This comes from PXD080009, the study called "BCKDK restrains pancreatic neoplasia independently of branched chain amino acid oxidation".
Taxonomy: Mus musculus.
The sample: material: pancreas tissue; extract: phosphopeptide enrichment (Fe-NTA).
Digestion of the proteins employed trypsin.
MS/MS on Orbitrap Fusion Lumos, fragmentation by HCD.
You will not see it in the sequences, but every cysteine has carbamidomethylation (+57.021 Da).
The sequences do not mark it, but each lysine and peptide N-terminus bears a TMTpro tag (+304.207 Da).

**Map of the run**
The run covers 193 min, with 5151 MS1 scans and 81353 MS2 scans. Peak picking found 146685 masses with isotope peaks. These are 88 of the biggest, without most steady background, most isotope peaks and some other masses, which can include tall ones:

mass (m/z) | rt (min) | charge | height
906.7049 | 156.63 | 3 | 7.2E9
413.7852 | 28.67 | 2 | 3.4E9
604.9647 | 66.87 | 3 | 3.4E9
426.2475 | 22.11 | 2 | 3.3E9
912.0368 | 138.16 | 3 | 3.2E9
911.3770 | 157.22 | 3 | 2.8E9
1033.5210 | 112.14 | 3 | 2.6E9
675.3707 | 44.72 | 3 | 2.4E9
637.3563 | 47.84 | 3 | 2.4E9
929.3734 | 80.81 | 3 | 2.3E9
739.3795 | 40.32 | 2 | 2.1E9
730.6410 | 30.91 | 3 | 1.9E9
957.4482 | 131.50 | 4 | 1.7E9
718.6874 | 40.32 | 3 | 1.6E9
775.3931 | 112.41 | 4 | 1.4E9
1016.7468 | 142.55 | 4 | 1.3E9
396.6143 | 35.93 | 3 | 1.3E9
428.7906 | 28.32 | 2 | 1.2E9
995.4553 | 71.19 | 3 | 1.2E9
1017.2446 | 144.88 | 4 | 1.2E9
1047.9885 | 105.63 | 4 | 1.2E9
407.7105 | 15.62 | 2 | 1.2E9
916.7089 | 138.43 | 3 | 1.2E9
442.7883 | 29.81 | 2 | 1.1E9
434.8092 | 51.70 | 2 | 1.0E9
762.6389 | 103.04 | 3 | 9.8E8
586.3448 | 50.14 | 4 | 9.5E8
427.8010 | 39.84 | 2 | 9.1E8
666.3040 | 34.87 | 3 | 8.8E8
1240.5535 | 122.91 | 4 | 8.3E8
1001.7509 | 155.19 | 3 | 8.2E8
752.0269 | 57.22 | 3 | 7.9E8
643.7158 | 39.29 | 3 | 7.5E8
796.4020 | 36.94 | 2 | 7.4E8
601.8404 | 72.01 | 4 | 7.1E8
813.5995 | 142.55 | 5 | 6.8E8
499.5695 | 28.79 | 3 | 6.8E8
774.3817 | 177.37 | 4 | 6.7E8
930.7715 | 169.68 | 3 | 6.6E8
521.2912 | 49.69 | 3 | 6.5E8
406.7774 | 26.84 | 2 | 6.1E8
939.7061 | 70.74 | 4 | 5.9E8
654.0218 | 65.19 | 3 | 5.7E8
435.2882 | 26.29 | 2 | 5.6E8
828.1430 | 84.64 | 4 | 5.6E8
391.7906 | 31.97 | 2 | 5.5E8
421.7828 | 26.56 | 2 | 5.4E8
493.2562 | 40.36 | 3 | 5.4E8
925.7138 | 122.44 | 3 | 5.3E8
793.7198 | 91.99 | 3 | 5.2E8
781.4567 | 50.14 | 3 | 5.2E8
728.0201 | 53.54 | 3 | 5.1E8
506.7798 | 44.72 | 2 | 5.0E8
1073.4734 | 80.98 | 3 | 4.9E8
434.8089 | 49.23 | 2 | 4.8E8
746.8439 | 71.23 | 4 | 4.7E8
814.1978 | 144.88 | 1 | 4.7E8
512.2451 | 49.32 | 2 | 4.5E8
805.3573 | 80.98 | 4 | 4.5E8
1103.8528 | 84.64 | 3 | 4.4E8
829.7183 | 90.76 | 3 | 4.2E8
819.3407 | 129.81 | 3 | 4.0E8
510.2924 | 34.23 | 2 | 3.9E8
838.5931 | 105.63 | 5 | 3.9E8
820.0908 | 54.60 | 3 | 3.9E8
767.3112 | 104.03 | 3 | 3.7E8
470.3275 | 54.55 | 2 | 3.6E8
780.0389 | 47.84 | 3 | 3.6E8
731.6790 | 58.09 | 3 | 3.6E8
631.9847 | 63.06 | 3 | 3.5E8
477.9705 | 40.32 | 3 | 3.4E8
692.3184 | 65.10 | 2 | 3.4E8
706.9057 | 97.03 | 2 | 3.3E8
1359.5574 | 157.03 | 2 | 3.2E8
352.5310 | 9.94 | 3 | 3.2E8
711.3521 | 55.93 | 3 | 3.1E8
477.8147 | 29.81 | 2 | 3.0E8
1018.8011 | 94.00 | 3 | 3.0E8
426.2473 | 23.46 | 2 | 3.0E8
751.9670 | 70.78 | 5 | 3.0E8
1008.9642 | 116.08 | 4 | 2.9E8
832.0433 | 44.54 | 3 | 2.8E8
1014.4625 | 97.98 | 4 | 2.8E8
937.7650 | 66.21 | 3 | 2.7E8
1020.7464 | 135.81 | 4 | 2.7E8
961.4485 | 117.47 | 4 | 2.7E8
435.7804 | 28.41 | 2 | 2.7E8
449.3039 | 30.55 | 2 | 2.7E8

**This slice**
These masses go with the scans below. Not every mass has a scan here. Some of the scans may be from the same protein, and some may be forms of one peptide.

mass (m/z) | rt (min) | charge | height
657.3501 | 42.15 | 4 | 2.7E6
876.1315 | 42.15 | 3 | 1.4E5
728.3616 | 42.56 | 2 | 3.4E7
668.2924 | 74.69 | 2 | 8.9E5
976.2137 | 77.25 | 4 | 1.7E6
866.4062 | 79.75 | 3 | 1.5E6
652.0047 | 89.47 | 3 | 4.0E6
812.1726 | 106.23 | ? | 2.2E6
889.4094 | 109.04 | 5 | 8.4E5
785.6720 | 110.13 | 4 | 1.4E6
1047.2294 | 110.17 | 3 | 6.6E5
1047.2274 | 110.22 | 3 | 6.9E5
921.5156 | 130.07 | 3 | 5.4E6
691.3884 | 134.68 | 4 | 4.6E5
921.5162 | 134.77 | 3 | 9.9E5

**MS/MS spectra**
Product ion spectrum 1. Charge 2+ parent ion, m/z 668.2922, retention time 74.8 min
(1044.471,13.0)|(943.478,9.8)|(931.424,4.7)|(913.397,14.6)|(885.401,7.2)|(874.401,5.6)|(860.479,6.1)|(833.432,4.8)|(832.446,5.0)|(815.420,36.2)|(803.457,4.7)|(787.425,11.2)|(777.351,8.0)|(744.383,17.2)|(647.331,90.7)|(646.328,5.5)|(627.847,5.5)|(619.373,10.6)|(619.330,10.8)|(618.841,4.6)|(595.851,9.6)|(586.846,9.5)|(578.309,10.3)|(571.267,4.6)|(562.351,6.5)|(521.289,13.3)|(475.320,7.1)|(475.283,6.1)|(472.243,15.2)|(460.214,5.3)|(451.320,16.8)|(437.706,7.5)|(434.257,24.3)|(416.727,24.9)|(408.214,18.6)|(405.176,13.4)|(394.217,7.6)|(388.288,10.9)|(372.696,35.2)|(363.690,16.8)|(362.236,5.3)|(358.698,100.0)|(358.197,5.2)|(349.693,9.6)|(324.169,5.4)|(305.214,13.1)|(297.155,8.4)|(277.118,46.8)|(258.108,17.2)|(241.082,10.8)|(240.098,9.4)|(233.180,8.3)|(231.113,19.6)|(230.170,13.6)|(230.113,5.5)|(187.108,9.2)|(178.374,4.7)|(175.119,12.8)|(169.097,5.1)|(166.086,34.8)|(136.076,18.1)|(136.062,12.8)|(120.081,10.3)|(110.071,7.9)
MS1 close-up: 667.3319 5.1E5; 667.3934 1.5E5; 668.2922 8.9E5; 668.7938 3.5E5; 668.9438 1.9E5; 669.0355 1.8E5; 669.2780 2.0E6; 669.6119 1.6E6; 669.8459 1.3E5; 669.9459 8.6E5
Top hit: ESGS(ph)PAQEF, very strong
Protein: Proline-rich coiled-coil 2B (Prrc2b, F8WHT3)
Assigned peaks:
(1044.471,13.0) <none>|(943.478,9.8) <b7-H3PO4>|(931.424,4.7) <none>|(913.397,14.6) <b6>|(885.401,7.2) <a6>|(874.401,5.6) <none>|(860.479,6.1) <none>|(833.432,4.8) <none>|(832.446,5.0) <none>|(815.420,36.2) <b6-H3PO4>|(803.457,4.7) <none>|(787.425,11.2) <none>|(777.351,8.0) <none>|(744.383,17.2) <b5-H3PO4>|(647.331,90.7) <b4-H3PO4>|(646.328,5.5) <none>|(627.847,5.5) <none>|(619.373,10.6) <none>|(619.330,10.8) <none>|(618.841,4.6) <none>|(595.851,9.6) <none>|(586.846,9.5) <none>|(578.309,10.3) <b3>|(571.267,4.6) <none>|(562.351,6.5) <none>|(521.289,13.3) <b2>|(475.320,7.1) <none>|(475.283,6.1) <none>|(472.243,15.2) <none>|(460.214,5.3) <none>|(451.320,16.8) <none>|(437.706,7.5) <none>|(434.257,24.3) <b1>|(416.727,24.9) <none>|(408.214,18.6) <none>|(405.176,13.4) <y3-H2O>|(394.217,7.6) <none>|(388.288,10.9) <none>|(372.696,35.2) <none>|(363.690,16.8) <none>|(362.236,5.3) <none>|(358.698,100.0) <none>|(358.197,5.2) <none>|(349.693,9.6) <none>|(324.169,5.4) <none>|(305.214,13.1) <whole tag>|(297.155,8.4) <int(PAQ)>|(277.118,46.8) <y2-H2O>|(258.108,17.2) <none>|(241.082,10.8) <none>|(240.098,9.4) <none>|(233.180,8.3) <none>|(231.113,19.6) <none>|(230.170,13.6) <none>|(230.113,5.5) <none>|(187.108,9.2) <none>|(178.374,4.7) <none>|(175.119,12.8) <none>|(169.097,5.1) <none>|(166.086,34.8) <y1>|(136.076,18.1) <none>|(136.062,12.8) <none>|(120.081,10.3) <imm(F)>|(110.071,7.9) <none>

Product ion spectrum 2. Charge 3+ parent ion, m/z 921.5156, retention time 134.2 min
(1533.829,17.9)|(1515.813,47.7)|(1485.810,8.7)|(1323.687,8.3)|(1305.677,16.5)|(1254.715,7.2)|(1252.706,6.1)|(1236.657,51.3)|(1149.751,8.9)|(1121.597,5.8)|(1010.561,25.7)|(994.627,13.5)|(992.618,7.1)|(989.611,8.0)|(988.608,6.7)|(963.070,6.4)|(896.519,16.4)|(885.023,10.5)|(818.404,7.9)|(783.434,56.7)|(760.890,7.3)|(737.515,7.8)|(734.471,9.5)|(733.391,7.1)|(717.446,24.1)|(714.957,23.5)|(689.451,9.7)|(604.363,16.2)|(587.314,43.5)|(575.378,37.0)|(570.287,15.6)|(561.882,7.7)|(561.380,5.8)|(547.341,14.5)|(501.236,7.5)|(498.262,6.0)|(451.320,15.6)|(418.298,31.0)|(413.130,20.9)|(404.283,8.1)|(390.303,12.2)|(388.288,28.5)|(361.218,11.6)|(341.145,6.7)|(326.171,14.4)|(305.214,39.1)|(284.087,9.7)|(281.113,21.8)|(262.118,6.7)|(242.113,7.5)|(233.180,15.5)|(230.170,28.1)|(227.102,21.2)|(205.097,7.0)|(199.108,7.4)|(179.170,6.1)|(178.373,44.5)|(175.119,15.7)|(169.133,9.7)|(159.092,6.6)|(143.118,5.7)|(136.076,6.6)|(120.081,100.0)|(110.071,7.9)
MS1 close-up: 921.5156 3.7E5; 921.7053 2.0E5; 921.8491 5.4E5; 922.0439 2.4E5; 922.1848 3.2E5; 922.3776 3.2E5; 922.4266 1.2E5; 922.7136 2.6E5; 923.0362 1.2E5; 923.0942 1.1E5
Top hit: LEGLKPLS(ph)PENLPVPEVSR, very strong
Protein: Coiled-coil domain-containing protein 86 (Ccdc86, Q9JJ89)
Assigned peaks:
(1533.829,17.9) <none>|(1515.813,47.7) <y14-H3PO4>|(1485.810,8.7) <none>|(1323.687,8.3) <none>|(1305.677,16.5) <y12-H3PO4>|(1254.715,7.2) <none>|(1252.706,6.1) <none>|(1236.657,51.3) <y11>|(1149.751,8.9) <b5>|(1121.597,5.8) <y10-H2O>|(1010.561,25.7) <y9>|(994.627,13.5) <none>|(992.618,7.1) <none>|(989.611,8.0) <none>|(988.608,6.7) <none>|(963.070,6.4) <none>|(896.519,16.4) <y8>|(885.023,10.5) <b11-H3PO4^2>|(818.404,7.9) <none>|(783.434,56.7) <y7>|(760.890,7.3) <none>|(737.515,7.8) <none>|(734.471,9.5) <none>|(733.391,7.1) <none>|(717.446,24.1) <b4>|(714.957,23.5) <b8-H3PO4^2>|(689.451,9.7) <a4>|(604.363,16.2) <b3>|(587.314,43.5) <y5>|(575.378,37.0) <b5^2>|(570.287,15.6) <y5-NH3>|(561.882,7.7) <none>|(561.380,5.8) <none>|(547.341,14.5) <b2>|(501.236,7.5) <none>|(498.262,6.0) <none>|(451.320,15.6) <none>|(418.298,31.0) <b1>|(413.130,20.9) <none>|(404.283,8.1) <none>|(390.303,12.2) <a1>|(388.288,28.5) <none>|(361.218,11.6) <y3>|(341.145,6.7) <int(PEN)>|(326.171,14.4) <int(VPE)>|(305.214,39.1) <whole tag>|(284.087,9.7) <none>|(281.113,21.8) <none>|(262.118,6.7) <none>|(242.113,7.5) <none>|(233.180,15.5) <none>|(230.170,28.1) <none>|(227.102,21.2) <int(PE)>|(205.097,7.0) <none>|(199.108,7.4) <int(PE-CO)>|(179.170,6.1) <none>|(178.373,44.5) <none>|(175.119,15.7) <y1>|(169.133,9.7) <none>|(159.092,6.6) <none>|(143.118,5.7) <none>|(136.076,6.6) <none>|(120.081,100.0) <none>|(110.071,7.9) <none>

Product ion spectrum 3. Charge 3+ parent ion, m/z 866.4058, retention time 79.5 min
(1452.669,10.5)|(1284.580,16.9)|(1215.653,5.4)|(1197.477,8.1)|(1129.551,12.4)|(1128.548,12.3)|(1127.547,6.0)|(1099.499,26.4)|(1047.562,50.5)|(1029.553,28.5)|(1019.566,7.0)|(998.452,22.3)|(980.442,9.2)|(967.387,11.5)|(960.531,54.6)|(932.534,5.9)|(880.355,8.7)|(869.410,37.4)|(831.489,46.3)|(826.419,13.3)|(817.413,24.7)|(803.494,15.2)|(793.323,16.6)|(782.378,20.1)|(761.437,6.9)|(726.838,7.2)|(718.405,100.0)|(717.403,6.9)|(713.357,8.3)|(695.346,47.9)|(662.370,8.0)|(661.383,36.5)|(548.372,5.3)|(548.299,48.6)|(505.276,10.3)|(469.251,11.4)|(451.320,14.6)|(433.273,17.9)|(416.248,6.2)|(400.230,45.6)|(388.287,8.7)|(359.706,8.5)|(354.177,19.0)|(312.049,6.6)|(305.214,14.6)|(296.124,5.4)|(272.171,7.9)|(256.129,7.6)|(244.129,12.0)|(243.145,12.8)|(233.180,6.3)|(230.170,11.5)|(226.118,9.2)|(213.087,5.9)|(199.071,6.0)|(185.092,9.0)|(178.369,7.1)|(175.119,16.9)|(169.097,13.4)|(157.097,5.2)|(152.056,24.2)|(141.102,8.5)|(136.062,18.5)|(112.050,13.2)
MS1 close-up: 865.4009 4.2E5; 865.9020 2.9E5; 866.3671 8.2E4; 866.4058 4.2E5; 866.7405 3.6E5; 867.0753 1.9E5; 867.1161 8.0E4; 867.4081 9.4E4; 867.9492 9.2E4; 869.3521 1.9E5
Top hit: QDLGLESPAGQTESSPES(ph)PQR, very strong
Protein: Coiled-coil domain-containing protein 86 (Ccdc86, Q9JJ89)
Assigned peaks:
(1452.669,10.5) <y14-H3PO4>|(1284.580,16.9) <y12-H3PO4>|(1215.653,5.4) <b9>|(1197.477,8.1) <y10>|(1129.551,12.4) <none>|(1128.548,12.3) <none>|(1127.547,6.0) <none>|(1099.499,26.4) <y10-H3PO4>|(1047.562,50.5) <b7>|(1029.553,28.5) <b7-H2O>|(1019.566,7.0) <a7>|(998.452,22.3) <y9-H3PO4>|(980.442,9.2) <none>|(967.387,11.5) <y8>|(960.531,54.6) <b6>|(932.534,5.9) <a6>|(880.355,8.7) <y7>|(869.410,37.4) <y8-H3PO4>|(831.489,46.3) <b5>|(826.419,13.3) <none>|(817.413,24.7) <none>|(803.494,15.2) <a5>|(793.323,16.6) <y6>|(782.378,20.1) <y7-H3PO4>|(761.437,6.9) <none>|(726.838,7.2) <y14-H3PO4^2>|(718.405,100.0) <b4>|(717.403,6.9) <none>|(713.357,8.3) <none>|(695.346,47.9) <y6-H3PO4>|(662.370,8.0) <none>|(661.383,36.5) <b3>|(548.372,5.3) <none>|(548.299,48.6) <b2>|(505.276,10.3) <none>|(469.251,11.4) <y4-H3PO4>|(451.320,14.6) <none>|(433.273,17.9) <b1>|(416.248,6.2) <none>|(400.230,45.6) <y3>|(388.287,8.7) <none>|(359.706,8.5) <none>|(354.177,19.0) <int(PAGQ)>|(312.049,6.6) <none>|(305.214,14.6) <whole tag>|(296.124,5.4) <none>|(272.171,7.9) <none>|(256.129,7.6) <int(SPA)>|(244.129,12.0) <none>|(243.145,12.8) <none>|(233.180,6.3) <none>|(230.170,11.5) <none>|(226.118,9.2) <int(PQ)>|(213.087,5.9) <none>|(199.071,6.0) <none>|(185.092,9.0) <int(SP)>|(178.369,7.1) <none>|(175.119,16.9) <y1>|(169.097,13.4) <int(PA)>|(157.097,5.2) <int(SP-CO)>|(152.056,24.2) <none>|(141.102,8.5) <int(PA-CO)>|(136.062,18.5) <none>|(112.050,13.2) <none>

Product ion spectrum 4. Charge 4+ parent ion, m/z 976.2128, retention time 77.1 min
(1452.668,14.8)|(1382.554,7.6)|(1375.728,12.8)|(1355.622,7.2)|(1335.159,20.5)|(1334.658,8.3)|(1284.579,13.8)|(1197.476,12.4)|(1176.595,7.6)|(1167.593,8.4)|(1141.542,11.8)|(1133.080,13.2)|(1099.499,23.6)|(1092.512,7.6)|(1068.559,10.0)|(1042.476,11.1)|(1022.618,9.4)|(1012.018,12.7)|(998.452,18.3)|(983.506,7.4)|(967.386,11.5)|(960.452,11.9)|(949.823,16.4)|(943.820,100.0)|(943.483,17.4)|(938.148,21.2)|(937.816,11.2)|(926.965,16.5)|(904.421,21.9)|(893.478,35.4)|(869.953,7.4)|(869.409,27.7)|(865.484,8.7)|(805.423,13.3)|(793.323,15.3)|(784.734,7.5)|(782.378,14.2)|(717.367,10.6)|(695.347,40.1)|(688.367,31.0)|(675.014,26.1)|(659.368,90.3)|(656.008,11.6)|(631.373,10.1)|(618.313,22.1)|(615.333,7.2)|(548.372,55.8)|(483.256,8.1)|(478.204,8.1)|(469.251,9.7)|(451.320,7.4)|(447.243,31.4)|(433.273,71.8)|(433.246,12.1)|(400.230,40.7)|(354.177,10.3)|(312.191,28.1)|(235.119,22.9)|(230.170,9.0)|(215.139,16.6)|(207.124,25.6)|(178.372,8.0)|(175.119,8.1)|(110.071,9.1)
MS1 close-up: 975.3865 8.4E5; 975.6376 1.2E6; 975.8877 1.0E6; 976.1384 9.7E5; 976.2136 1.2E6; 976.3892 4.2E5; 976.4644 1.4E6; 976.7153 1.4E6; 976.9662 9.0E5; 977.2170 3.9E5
Compared with scan 3, the neutral mass is about 1304.63 Da heavier. The peaks in common include that scan's b1, y1, y3, y6, y8 and y10.
Top hit: QPEPHPGSLQPHQDLGLESPAGQTESSPES(ph)PQR, very strong
Protein: Coiled-coil domain-containing protein 86 (Ccdc86, Q9JJ89)
Assigned peaks:
(1452.668,14.8) <y14-H3PO4>|(1382.554,7.6) <y12>|(1375.728,12.8) <b10>|(1355.622,7.2) <y13-H3PO4>|(1335.159,20.5) <none>|(1334.658,8.3) <none>|(1284.579,13.8) <y12-H3PO4>|(1197.476,12.4) <y10>|(1176.595,7.6) <b19^2>|(1167.593,8.4) <b19-H2O^2>|(1141.542,11.8) <none>|(1133.080,13.2) <b18^2>|(1099.499,23.6) <y10-H3PO4>|(1092.512,7.6) <none>|(1068.559,10.0) <b17^2>|(1042.476,11.1) <none>|(1022.618,9.4) <none>|(1012.018,12.7) <b16^2>|(998.452,18.3) <y9-H3PO4>|(983.506,7.4) <b15^2>|(967.386,11.5) <y8>|(960.452,11.9) <none>|(949.823,16.4) <none>|(943.820,100.0) <none>|(943.483,17.4) <none>|(938.148,21.2) <none>|(937.816,11.2) <none>|(926.965,16.5) <b14^2>|(904.421,21.9) <none>|(893.478,35.4) <b5>|(869.953,7.4) <none>|(869.409,27.7) <y8-H3PO4>|(865.484,8.7) <a5>|(805.423,13.3) <b12^2>|(793.323,15.3) <y6>|(784.734,7.5) <b19^3>|(782.378,14.2) <y7-H3PO4>|(717.367,10.6) <none>|(695.347,40.1) <y6-H3PO4>|(688.367,31.0) <b10^2>|(675.014,26.1) <b16^3>|(659.368,90.3) <b3>|(656.008,11.6) <b15^3>|(631.373,10.1) <a3>|(618.313,22.1) <b14^3>|(615.333,7.2) <b9-H2O^2>|(548.372,55.8) <none>|(483.256,8.1) <int(PGSLQ)>|(478.204,8.1) <int(PHQD)>|(469.251,9.7) <y4-H3PO4>|(451.320,7.4) <none>|(447.243,31.4) <b5^2>|(433.273,71.8) <b1>|(433.246,12.1) <none>|(400.230,40.7) <y3>|(354.177,10.3) <int(PAGQ)>|(312.191,28.1) <none>|(235.119,22.9) <int(PH)>|(230.170,9.0) <none>|(215.139,16.6) <none>|(207.124,25.6) <int(PH-CO)>|(178.372,8.0) <none>|(175.119,8.1) <y1>|(110.071,9.1) <imm(H)>

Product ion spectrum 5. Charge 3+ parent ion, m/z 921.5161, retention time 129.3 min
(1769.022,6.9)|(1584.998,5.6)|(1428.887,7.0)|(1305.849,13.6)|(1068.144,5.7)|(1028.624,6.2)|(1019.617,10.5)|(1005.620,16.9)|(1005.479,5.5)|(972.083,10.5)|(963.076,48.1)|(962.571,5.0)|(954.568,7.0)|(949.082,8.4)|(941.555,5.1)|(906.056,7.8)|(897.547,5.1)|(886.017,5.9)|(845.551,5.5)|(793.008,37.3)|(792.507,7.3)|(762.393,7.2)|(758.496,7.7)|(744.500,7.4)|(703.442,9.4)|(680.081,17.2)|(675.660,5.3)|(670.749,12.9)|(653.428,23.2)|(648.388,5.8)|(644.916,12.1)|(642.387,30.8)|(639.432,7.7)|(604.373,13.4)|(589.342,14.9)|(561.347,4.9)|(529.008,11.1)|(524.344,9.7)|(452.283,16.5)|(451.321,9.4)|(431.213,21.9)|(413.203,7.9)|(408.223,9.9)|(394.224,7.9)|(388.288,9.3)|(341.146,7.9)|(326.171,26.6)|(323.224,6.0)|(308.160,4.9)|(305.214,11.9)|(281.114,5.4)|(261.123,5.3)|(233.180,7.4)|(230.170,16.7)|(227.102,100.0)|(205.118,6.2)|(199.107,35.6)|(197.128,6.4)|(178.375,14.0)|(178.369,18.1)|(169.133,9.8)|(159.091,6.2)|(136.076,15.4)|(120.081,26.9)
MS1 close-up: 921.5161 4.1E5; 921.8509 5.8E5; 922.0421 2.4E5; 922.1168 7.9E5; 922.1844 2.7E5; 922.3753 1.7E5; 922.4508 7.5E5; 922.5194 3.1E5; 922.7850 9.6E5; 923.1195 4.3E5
Top hit: RLEGLKPLS(ph)PENLPVPEVS, weak
Protein: Coiled-coil domain-containing protein 86 (Ccdc86, Q9JJ89), if the peptide is right
Assigned peaks:
(1769.022,6.9) <none>|(1584.998,5.6) <b9-H3PO4>|(1428.887,7.0) <none>|(1305.849,13.6) <b6>|(1068.144,5.7) <b14-H3PO4^2>|(1028.624,6.2) <none>|(1019.617,10.5) <b13-H3PO4^2>|(1005.620,16.9) <none>|(1005.479,5.5) <none>|(972.083,10.5) <none>|(963.076,48.1) <b12-H3PO4^2>|(962.571,5.0) <none>|(954.568,7.0) <none>|(949.082,8.4) <none>|(941.555,5.1) <none>|(906.056,7.8) <b11-H3PO4^2>|(897.547,5.1) <none>|(886.017,5.9) <none>|(845.551,5.5) <none>|(793.008,37.3) <b9-H3PO4^2>|(792.507,7.3) <none>|(762.393,7.2) <none>|(758.496,7.7) <b8^2>|(744.500,7.4) <none>|(703.442,9.4) <b3>|(680.081,17.2) <none>|(675.660,5.3) <none>|(670.749,12.9) <none>|(653.428,23.2) <b6^2>|(648.388,5.8) <none>|(644.916,12.1) <b6-NH3^2>|(642.387,30.8) <none>|(639.432,7.7) <none>|(604.373,13.4) <none>|(589.342,14.9) <none>|(561.347,4.9) <none>|(529.008,11.1) <none>|(524.344,9.7) <none>|(452.283,16.5) <none>|(451.321,9.4) <none>|(431.213,21.9) <y4>|(413.203,7.9) <y4-H2O>|(408.223,9.9) <none>|(394.224,7.9) <none>|(388.288,9.3) <none>|(341.146,7.9) <int(PEN)>|(326.171,26.6) <int(VPE)>|(323.224,6.0) <none>|(308.160,4.9) <int(VPE-H2O)>|(305.214,11.9) <whole tag>|(281.114,5.4) <none>|(261.123,5.3) <none>|(233.180,7.4) <none>|(230.170,16.7) <none>|(227.102,100.0) <none>|(205.118,6.2) <y2>|(199.107,35.6) <none>|(197.128,6.4) <none>|(178.375,14.0) <none>|(178.369,18.1) <none>|(169.133,9.8) <none>|(159.091,6.2) <none>|(136.076,15.4) <none>|(120.081,26.9) <none>

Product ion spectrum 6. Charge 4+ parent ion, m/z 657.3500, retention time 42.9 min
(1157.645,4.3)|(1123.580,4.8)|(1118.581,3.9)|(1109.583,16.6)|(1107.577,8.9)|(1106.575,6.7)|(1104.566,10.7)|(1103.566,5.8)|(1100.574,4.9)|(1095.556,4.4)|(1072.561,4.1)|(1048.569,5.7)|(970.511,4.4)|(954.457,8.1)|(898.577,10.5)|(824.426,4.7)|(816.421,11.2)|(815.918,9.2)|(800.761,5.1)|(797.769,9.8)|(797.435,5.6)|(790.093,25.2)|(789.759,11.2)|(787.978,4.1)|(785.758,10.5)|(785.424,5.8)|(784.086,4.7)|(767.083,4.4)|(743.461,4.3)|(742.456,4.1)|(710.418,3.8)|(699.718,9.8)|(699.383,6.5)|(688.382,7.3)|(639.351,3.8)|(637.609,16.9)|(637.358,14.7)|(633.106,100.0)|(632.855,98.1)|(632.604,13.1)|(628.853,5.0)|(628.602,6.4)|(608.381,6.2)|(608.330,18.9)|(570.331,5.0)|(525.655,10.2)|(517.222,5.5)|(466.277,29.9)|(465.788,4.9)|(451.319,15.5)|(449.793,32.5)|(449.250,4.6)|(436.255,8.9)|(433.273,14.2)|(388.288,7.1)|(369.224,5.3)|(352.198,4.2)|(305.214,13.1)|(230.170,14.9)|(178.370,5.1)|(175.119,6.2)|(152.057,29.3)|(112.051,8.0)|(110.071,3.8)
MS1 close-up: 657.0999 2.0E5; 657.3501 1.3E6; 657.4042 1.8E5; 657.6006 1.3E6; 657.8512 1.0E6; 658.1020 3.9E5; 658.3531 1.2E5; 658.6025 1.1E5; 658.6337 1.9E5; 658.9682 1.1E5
Top hit: QHS(ph)AEDKEDKPPPR, very strong
Protein: Proline-rich coiled-coil 2B (Prrc2b, F8WHT3)
Assigned peaks:
(1157.645,4.3) <none>|(1123.580,4.8) <none>|(1118.581,3.9) <none>|(1109.583,16.6) <none>|(1107.577,8.9) <none>|(1106.575,6.7) <none>|(1104.566,10.7) <none>|(1103.566,5.8) <none>|(1100.574,4.9) <none>|(1095.556,4.4) <none>|(1072.561,4.1) <none>|(1048.569,5.7) <y13-H3PO4^2>|(970.511,4.4) <none>|(954.457,8.1) <b6-H3PO4>|(898.577,10.5) <y5>|(824.426,4.7) <none>|(816.421,11.2) <b9-H3PO4^2+i>|(815.918,9.2) <b9-H3PO4^2>|(800.761,5.1) <none>|(797.769,9.8) <none>|(797.435,5.6) <none>|(790.093,25.2) <none>|(789.759,11.2) <none>|(787.978,4.1) <y8^2>|(785.758,10.5) <none>|(785.424,5.8) <none>|(784.086,4.7) <none>|(767.083,4.4) <none>|(743.461,4.3) <none>|(742.456,4.1) <none>|(710.418,3.8) <none>|(699.718,9.8) <none>|(699.383,6.5) <none>|(688.382,7.3) <none>|(639.351,3.8) <b3-H3PO4>|(637.609,16.9) <none>|(637.358,14.7) <none>|(633.106,100.0) <parent-H3PO4^4+i>|(632.855,98.1) <parent-H3PO4^4>|(632.604,13.1) <none>|(628.853,5.0) <none>|(628.602,6.4) <none>|(608.381,6.2) <none>|(608.330,18.9) <none>|(570.331,5.0) <b2>|(525.655,10.2) <y8^3>|(517.222,5.5) <none>|(466.277,29.9) <y4>|(465.788,4.9) <none>|(451.319,15.5) <none>|(449.793,32.5) <y5^2>|(449.250,4.6) <y4-NH3>|(436.255,8.9) <none>|(433.273,14.2) <b1>|(388.288,7.1) <none>|(369.224,5.3) <y3>|(352.198,4.2) <y3-NH3>|(305.214,13.1) <whole tag>|(230.170,14.9) <none>|(178.370,5.1) <none>|(175.119,6.2) <y1>|(152.057,29.3) <none>|(112.051,8.0) <none>|(110.071,3.8) <imm(H)>

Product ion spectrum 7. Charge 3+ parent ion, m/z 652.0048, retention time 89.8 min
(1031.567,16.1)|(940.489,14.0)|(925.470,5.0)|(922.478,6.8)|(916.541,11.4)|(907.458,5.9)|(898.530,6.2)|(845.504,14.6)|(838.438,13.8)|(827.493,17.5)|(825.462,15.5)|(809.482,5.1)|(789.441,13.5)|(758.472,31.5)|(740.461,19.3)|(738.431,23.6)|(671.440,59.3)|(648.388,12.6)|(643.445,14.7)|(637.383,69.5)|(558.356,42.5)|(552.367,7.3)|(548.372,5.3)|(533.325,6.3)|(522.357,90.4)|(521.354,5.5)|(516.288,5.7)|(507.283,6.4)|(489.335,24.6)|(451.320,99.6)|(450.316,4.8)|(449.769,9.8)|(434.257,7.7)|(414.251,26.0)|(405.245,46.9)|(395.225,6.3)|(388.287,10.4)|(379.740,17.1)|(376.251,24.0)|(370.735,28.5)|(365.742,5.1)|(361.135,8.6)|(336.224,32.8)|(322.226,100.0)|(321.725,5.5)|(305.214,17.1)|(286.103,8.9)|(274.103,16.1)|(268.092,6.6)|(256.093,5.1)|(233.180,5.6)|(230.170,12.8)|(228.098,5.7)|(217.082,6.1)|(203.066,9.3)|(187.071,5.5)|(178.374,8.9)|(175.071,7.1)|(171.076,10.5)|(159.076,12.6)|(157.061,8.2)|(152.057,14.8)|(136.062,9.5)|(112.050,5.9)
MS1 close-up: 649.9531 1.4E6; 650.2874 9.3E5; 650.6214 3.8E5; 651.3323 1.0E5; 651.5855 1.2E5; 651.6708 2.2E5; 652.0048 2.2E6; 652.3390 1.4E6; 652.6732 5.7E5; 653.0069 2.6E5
Top hit: ALS(ph)LSSADSTDAK, very strong
Protein: Proline-rich coiled-coil 2B (Prrc2b, F8WHT3)
Assigned peaks:
(1031.567,16.1) <b8-H3PO4>|(940.489,14.0) <y6>|(925.470,5.0) <b6-H2O>|(922.478,6.8) <y6-H2O>|(916.541,11.4) <b7-H3PO4>|(907.458,5.9) <none>|(898.530,6.2) <none>|(845.504,14.6) <b6-H3PO4>|(838.438,13.8) <b5-H2O>|(827.493,17.5) <none>|(825.462,15.5) <y5>|(809.482,5.1) <none>|(789.441,13.5) <none>|(758.472,31.5) <b5-H3PO4>|(740.461,19.3) <none>|(738.431,23.6) <y4>|(671.440,59.3) <b4-H3PO4>|(648.388,12.6) <none>|(643.445,14.7) <none>|(637.383,69.5) <y3>|(558.356,42.5) <b3-H3PO4>|(552.367,7.3) <none>|(548.372,5.3) <none>|(533.325,6.3) <none>|(522.357,90.4) <y2>|(521.354,5.5) <none>|(516.288,5.7) <none>|(507.283,6.4) <none>|(489.335,24.6) <b2>|(451.320,99.6) <y1>|(450.316,4.8) <none>|(449.769,9.8) <none>|(434.257,7.7) <none>|(414.251,26.0) <none>|(405.245,46.9) <none>|(395.225,6.3) <none>|(388.287,10.4) <none>|(379.740,17.1) <none>|(376.251,24.0) <b1>|(370.735,28.5) <none>|(365.742,5.1) <none>|(361.135,8.6) <int(SSAD)>|(336.224,32.8) <none>|(322.226,100.0) <none>|(321.725,5.5) <none>|(305.214,17.1) <whole tag>|(286.103,8.9) <none>|(274.103,16.1) <int(SAD)>|(268.092,6.6) <none>|(256.093,5.1) <int(SAD-H2O)>|(233.180,5.6) <none>|(230.170,12.8) <none>|(228.098,5.7) <none>|(217.082,6.1) <int(TD)>|(203.066,9.3) <int(DS)>|(187.071,5.5) <int(AD)>|(178.374,8.9) <none>|(175.071,7.1) <int(SS)>|(171.076,10.5) <none>|(159.076,12.6) <int(SA)>|(157.061,8.2) <int(SS-H2O)>|(152.057,14.8) <none>|(136.062,9.5) <none>|(112.050,5.9) <none>

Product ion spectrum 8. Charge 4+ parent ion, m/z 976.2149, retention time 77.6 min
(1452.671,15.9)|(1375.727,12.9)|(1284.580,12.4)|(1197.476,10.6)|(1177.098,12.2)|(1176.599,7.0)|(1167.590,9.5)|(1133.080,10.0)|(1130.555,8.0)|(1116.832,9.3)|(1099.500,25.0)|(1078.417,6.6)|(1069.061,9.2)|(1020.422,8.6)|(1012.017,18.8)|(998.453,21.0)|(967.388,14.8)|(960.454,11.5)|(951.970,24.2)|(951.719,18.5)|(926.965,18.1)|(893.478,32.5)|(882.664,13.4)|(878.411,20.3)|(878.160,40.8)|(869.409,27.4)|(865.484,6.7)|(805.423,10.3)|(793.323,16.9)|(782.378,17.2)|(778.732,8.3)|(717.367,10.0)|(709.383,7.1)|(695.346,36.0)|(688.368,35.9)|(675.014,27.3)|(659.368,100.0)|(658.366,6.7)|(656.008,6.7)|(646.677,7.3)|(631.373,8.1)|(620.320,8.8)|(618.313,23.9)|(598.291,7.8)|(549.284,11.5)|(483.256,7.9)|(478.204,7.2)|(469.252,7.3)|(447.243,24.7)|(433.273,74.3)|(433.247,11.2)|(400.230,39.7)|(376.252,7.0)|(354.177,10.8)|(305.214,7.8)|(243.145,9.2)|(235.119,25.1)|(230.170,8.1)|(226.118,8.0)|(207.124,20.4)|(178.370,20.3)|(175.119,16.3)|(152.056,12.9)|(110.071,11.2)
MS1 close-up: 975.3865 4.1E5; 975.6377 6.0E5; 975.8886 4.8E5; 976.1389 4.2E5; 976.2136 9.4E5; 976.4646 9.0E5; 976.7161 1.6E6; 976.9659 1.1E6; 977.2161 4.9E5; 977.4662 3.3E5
Same precursor as scan 4 and at about the same time. The peaks in common include that scan's b16^3, b18^2, b19^2, y1, y3, y6, y8 and y10.
Top hit: QPEPHPGSLQPHQDLGLESPAGQTESSPES(ph)PQR, very strong
Protein: Coiled-coil domain-containing protein 86 (Ccdc86, Q9JJ89)
Assigned peaks:
(1452.671,15.9) <y14-H3PO4>|(1375.727,12.9) <b10>|(1284.580,12.4) <y12-H3PO4>|(1197.476,10.6) <y10>|(1177.098,12.2) <b19^2+i>|(1176.599,7.0) <b19^2>|(1167.590,9.5) <b19-H2O^2>|(1133.080,10.0) <b18^2>|(1130.555,8.0) <none>|(1116.832,9.3) <none>|(1099.500,25.0) <y10-H3PO4>|(1078.417,6.6) <y9-H2O>|(1069.061,9.2) <none>|(1020.422,8.6) <none>|(1012.017,18.8) <b16^2>|(998.453,21.0) <y9-H3PO4>|(967.388,14.8) <y8>|(960.454,11.5) <none>|(951.970,24.2) <parent-H3PO4^4+i>|(951.719,18.5) <parent-H3PO4^4>|(926.965,18.1) <b14^2>|(893.478,32.5) <b5>|(882.664,13.4) <none>|(878.411,20.3) <none>|(878.160,40.8) <none>|(869.409,27.4) <y8-H3PO4>|(865.484,6.7) <a5>|(805.423,10.3) <b12^2>|(793.323,16.9) <y6>|(782.378,17.2) <y7-H3PO4>|(778.732,8.3) <none>|(717.367,10.0) <none>|(709.383,7.1) <none>|(695.346,36.0) <y6-H3PO4>|(688.368,35.9) <b10^2>|(675.014,27.3) <b16^3>|(659.368,100.0) <b3>|(658.366,6.7) <none>|(656.008,6.7) <b15^3>|(646.677,7.3) <none>|(631.373,8.1) <a3>|(620.320,8.8) <none>|(618.313,23.9) <b14^3>|(598.291,7.8) <y5-H3PO4>|(549.284,11.5) <none>|(483.256,7.9) <int(PGSLQ)>|(478.204,7.2) <int(PHQD)>|(469.252,7.3) <y4-H3PO4>|(447.243,24.7) <b5^2>|(433.273,74.3) <b1>|(433.247,11.2) <none>|(400.230,39.7) <y3>|(376.252,7.0) <none>|(354.177,10.8) <int(PAGQ)>|(305.214,7.8) <whole tag>|(243.145,9.2) <none>|(235.119,25.1) <int(PH)>|(230.170,8.1) <none>|(226.118,8.0) <int(QP)>|(207.124,20.4) <int(PH-CO)>|(178.370,20.3) <none>|(175.119,16.3) <y1>|(152.056,12.9) <none>|(110.071,11.2) <imm(H)>

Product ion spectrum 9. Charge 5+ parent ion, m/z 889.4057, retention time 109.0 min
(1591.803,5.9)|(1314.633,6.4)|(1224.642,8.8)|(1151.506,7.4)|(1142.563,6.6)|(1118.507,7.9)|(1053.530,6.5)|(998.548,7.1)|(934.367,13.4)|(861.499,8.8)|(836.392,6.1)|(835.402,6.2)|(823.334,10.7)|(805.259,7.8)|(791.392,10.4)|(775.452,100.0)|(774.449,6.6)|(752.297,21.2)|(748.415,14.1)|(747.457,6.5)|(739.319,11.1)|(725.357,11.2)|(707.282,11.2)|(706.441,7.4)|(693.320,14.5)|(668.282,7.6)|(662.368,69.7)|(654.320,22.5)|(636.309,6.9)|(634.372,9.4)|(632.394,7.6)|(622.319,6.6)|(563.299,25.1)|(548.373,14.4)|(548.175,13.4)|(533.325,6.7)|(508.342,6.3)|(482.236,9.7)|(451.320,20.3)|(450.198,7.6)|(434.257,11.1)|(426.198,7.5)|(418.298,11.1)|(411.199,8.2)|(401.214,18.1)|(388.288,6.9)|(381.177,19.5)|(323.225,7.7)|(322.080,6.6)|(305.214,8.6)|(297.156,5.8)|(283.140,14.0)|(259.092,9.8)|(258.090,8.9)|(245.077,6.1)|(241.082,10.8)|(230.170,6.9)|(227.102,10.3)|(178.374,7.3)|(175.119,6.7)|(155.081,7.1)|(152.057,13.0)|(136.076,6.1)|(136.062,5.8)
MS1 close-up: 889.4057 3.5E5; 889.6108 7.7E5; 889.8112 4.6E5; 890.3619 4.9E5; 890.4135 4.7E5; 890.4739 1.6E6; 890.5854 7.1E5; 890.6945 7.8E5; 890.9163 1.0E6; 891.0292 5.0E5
Top hit: EEVIPGS(ph)PEPCPGQQAPGPEPSQPAQELTVQAPSS(ph)PER selected as M+1, very weak; EEVIPGS(ph)PEPCPGQ(deam)QAPGPEPSQPAQELTVQAPS(ph)SPER, very weak; EEVIPGS(ph)PEPCPGQQ(deam)APGPEPSQPAQELTVQAPS(ph)SPER, very weak; EEVIPGS(ph)PEPCPGQQAPGPEPSQ(deam)PAQELTVQAPS(ph)SPER, very weak
Protein: Coiled-coil domain-containing protein 86 (Ccdc86, Q9JJ89)
Assigned peaks for the first candidate:
(1591.803,5.9) <y15-H3PO4>|(1314.633,6.4) <none>|(1224.642,8.8) <b9-H3PO4>|(1151.506,7.4) <y10>|(1142.563,6.6) <y22-H3PO4^2>|(1118.507,7.9) <none>|(1053.530,6.5) <y10-H3PO4>|(998.548,7.1) <b7-H3PO4>|(934.367,13.4) <y8-NH3>|(861.499,8.8) <none>|(836.392,6.1) <y15-H2O^2>|(835.402,6.2) <none>|(823.334,10.7) <y7>|(805.259,7.8) <none>|(791.392,10.4) <none>|(775.452,100.0) <b4>|(774.449,6.6) <none>|(752.297,21.2) <y6>|(748.415,14.1) <none>|(747.457,6.5) <a4>|(739.319,11.1) <none>|(725.357,11.2) <y7-H3PO4>|(707.282,11.2) <none>|(706.441,7.4) <none>|(693.320,14.5) <none>|(668.282,7.6) <int(PCPGQQ)>|(662.368,69.7) <b3>|(654.320,22.5) <y6-H3PO4>|(636.309,6.9) <none>|(634.372,9.4) <a3>|(632.394,7.6) <none>|(622.319,6.6) <none>|(563.299,25.1) <b2>|(548.373,14.4) <none>|(548.175,13.4) <int(PGS(ph)PE)>|(533.325,6.7) <none>|(508.342,6.3) <none>|(482.236,9.7) <int(PGQQA)>|(451.320,20.3) <none>|(450.198,7.6) <none>|(434.257,11.1) <b1>|(426.198,7.5) <int(PAQE)>|(418.298,11.1) <none>|(411.199,8.2) <int(PGQQ)>|(401.214,18.1) <y3>|(388.288,6.9) <none>|(381.177,19.5) <int(PGPE)>|(323.225,7.7) <none>|(322.080,6.6) <int(PGS(ph))>|(305.214,8.6) <whole tag>|(297.156,5.8) <int(QAP)>|(283.140,14.0) <int(PGQ)>|(259.092,9.8) <none>|(258.090,8.9) <int(PC)>|(245.077,6.1) <none>|(241.082,10.8) <none>|(230.170,6.9) <none>|(227.102,10.3) <int(PE)>|(178.374,7.3) <none>|(175.119,6.7) <y1>|(155.081,7.1) <int(PG)>|(152.057,13.0) <none>|(136.076,6.1) <none>|(136.062,5.8) <none>

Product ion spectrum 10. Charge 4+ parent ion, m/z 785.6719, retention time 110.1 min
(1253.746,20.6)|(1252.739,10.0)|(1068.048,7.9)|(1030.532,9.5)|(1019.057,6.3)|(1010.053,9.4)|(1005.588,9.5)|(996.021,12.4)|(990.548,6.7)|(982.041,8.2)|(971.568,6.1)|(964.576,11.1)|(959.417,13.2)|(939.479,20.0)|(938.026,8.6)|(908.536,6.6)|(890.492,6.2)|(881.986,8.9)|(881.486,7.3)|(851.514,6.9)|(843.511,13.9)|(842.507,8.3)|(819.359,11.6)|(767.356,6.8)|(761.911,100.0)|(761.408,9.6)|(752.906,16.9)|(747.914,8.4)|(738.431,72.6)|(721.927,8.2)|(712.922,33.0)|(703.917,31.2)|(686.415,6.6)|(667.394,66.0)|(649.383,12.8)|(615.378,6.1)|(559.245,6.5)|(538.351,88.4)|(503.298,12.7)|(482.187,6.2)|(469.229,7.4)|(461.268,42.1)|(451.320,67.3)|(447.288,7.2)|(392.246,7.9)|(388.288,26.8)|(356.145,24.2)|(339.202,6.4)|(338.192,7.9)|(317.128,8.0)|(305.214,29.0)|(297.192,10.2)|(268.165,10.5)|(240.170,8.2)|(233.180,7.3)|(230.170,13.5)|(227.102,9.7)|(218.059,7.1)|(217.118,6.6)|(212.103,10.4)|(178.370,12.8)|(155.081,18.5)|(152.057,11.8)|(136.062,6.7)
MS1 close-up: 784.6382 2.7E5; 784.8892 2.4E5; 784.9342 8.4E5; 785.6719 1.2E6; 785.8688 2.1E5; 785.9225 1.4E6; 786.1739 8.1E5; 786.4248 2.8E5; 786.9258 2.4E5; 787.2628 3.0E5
Top hit: SS(ph)PYGTLKPEEISGPGLAESK, strong
Protein: Proline-rich coiled-coil 2B (Prrc2b, F8WHT3)
Assigned peaks:
(1253.746,20.6) <none>|(1252.739,10.0) <none>|(1068.048,7.9) <b14^2>|(1030.532,9.5) <b13-H2O^2>|(1019.057,6.3) <b14-H3PO4^2>|(1010.053,9.4) <none>|(1005.588,9.5) <y7>|(996.021,12.4) <b12^2>|(990.548,6.7) <b13-H3PO4^2>|(982.041,8.2) <none>|(971.568,6.1) <none>|(964.576,11.1) <int(PYGTLK)>|(959.417,13.2) <b6-H2O>|(939.479,20.0) <b11^2>|(938.026,8.6) <none>|(908.536,6.6) <y6>|(890.492,6.2) <b11-H3PO4^2>|(881.986,8.9) <none>|(881.486,7.3) <none>|(851.514,6.9) <y5>|(843.511,13.9) <none>|(842.507,8.3) <none>|(819.359,11.6) <b4>|(767.356,6.8) <none>|(761.911,100.0) <b8^2>|(761.408,9.6) <none>|(752.906,16.9) <b8-H2O^2>|(747.914,8.4) <none>|(738.431,72.6) <y4>|(721.927,8.2) <none>|(712.922,33.0) <b8-H3PO4^2>|(703.917,31.2) <none>|(686.415,6.6) <none>|(667.394,66.0) <y3>|(649.383,12.8) <y3-H2O>|(615.378,6.1) <none>|(559.245,6.5) <b2>|(538.351,88.4) <y2>|(503.298,12.7) <y7^2>|(482.187,6.2) <none>|(469.229,7.4) <int(PEEI)>|(461.268,42.1) <b2-H3PO4>|(451.320,67.3) <y1>|(447.288,7.2) <none>|(392.246,7.9) <b1>|(388.288,26.8) <none>|(356.145,24.2) <int(PEE)>|(339.202,6.4) <int(PGLA)>|(338.192,7.9) <none>|(317.128,8.0) <none>|(305.214,29.0) <whole tag>|(297.192,10.2) <none>|(268.165,10.5) <int(PGL)>|(240.170,8.2) <none>|(233.180,7.3) <none>|(230.170,13.5) <none>|(227.102,9.7) <int(PE)>|(218.059,7.1) <none>|(217.118,6.6) <none>|(212.103,10.4) <int(GPG)>|(178.370,12.8) <none>|(155.081,18.5) <int(GP)>|(152.057,11.8) <none>|(136.062,6.7) <none>

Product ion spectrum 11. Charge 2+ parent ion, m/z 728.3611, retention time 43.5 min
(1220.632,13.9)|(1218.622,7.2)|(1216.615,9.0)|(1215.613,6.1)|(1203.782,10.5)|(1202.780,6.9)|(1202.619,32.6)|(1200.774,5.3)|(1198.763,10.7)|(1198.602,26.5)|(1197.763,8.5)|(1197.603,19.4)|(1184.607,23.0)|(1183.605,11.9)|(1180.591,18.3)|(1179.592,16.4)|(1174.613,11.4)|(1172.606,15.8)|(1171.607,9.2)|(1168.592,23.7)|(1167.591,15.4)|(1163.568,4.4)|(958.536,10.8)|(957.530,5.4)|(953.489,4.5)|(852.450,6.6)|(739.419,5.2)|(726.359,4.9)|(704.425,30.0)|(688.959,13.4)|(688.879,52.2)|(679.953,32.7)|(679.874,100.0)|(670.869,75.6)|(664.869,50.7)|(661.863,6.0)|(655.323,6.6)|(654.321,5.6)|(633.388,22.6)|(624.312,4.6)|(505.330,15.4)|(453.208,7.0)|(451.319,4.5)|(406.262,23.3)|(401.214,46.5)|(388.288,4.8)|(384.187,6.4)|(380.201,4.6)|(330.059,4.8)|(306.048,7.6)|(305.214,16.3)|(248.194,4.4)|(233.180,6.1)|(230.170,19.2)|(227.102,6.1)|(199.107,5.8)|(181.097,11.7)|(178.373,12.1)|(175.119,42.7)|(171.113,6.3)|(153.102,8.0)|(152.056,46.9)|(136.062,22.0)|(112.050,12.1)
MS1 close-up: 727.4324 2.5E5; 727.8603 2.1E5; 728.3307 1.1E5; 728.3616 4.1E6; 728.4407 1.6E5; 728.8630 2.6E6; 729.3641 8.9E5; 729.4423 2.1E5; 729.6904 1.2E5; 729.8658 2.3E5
Top hit: TVQAPSS(ph)PER, strong; TVQAPS(ph)SPER, very weak
Protein: Coiled-coil domain-containing protein 86 (Ccdc86, Q9JJ89)
Assigned peaks for the first candidate:
(1220.632,13.9) <none>|(1218.622,7.2) <none>|(1216.615,9.0) <none>|(1215.613,6.1) <none>|(1203.782,10.5) <none>|(1202.780,6.9) <none>|(1202.619,32.6) <none>|(1200.774,5.3) <none>|(1198.763,10.7) <none>|(1198.602,26.5) <none>|(1197.763,8.5) <none>|(1197.603,19.4) <none>|(1184.607,23.0) <none>|(1183.605,11.9) <none>|(1180.591,18.3) <none>|(1179.592,16.4) <none>|(1174.613,11.4) <none>|(1172.606,15.8) <none>|(1171.607,9.2) <none>|(1168.592,23.7) <none>|(1167.591,15.4) <none>|(1163.568,4.4) <none>|(958.536,10.8) <none>|(957.530,5.4) <b7-H3PO4>|(953.489,4.5) <none>|(852.450,6.6) <none>|(739.419,5.2) <none>|(726.359,4.9) <none>|(704.425,30.0) <b4>|(688.959,13.4) <none>|(688.879,52.2) <none>|(679.953,32.7) <none>|(679.874,100.0) <none>|(670.869,75.6) <none>|(664.869,50.7) <none>|(661.863,6.0) <none>|(655.323,6.6) <none>|(654.321,5.6) <y6-H3PO4>|(633.388,22.6) <b3>|(624.312,4.6) <none>|(505.330,15.4) <b2>|(453.208,7.0) <none>|(451.319,4.5) <none>|(406.262,23.3) <b1>|(401.214,46.5) <y3>|(388.288,4.8) <none>|(384.187,6.4) <y3-NH3>|(380.201,4.6) <none>|(330.059,4.8) <none>|(306.048,7.6) <none>|(305.214,16.3) <whole tag>|(248.194,4.4) <none>|(233.180,6.1) <none>|(230.170,19.2) <none>|(227.102,6.1) <none>|(199.107,5.8) <none>|(181.097,11.7) <none>|(178.373,12.1) <none>|(175.119,42.7) <y1>|(171.113,6.3) <none>|(153.102,8.0) <none>|(152.056,46.9) <none>|(136.062,22.0) <none>|(112.050,12.1) <none>

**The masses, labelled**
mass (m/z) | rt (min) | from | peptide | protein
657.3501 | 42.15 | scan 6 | QHS(ph)AEDKEDKPPPR | Prrc2b
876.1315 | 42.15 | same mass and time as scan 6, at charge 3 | QHS(ph)AEDKEDKPPPR | Prrc2b
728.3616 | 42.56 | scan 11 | TVQAPSS(ph)PER (site uncertain) | Ccdc86
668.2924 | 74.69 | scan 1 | ESGS(ph)PAQEF | Prrc2b
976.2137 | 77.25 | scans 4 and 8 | QPEPHPGSLQPHQDLGLESPAGQTESSPES(ph)PQR | Ccdc86
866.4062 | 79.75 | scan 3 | QDLGLESPAGQTESSPES(ph)PQR | Ccdc86
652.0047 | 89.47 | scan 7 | ALS(ph)LSSADSTDAK | Prrc2b
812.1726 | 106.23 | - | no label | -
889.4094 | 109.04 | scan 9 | EEVIPGS(ph)PEPCPGQQAPGPEPSQPAQELTVQAPSS(ph)PER selected as M+1 (modification uncertain) | Ccdc86
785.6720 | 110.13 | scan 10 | SS(ph)PYGTLKPEEISGPGLAESK | Prrc2b
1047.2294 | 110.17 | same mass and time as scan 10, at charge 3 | SS(ph)PYGTLKPEEISGPGLAESK | Prrc2b
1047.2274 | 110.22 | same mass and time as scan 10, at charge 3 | SS(ph)PYGTLKPEEISGPGLAESK | Prrc2b
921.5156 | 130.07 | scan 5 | RLEGLKPLS(ph)PENLPVPEVS (only a guess) | Ccdc86, if the peptide is right
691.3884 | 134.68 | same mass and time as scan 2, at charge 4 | LEGLKPLS(ph)PENLPVPEVSR | Ccdc86
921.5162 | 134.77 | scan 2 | LEGLKPLS(ph)PENLPVPEVSR | Ccdc86

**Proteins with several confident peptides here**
- Scans 1, 6, 7 and 10: 4 peptides of Proline-rich coiled-coil 2B (Prrc2b, F8WHT3). These scans cover residues 413-425, 477-490, 618-626 and 1692-1712 of its 2230 residues.
- Scans 2, 3, 4, 8, 9 and 11: 5 peptides of Coiled-coil domain-containing protein 86 (Ccdc86, Q9JJ89). These scans cover residues 11-29, 165-197 and 219-256 of its 426 residues. Scan 5 may belong here too.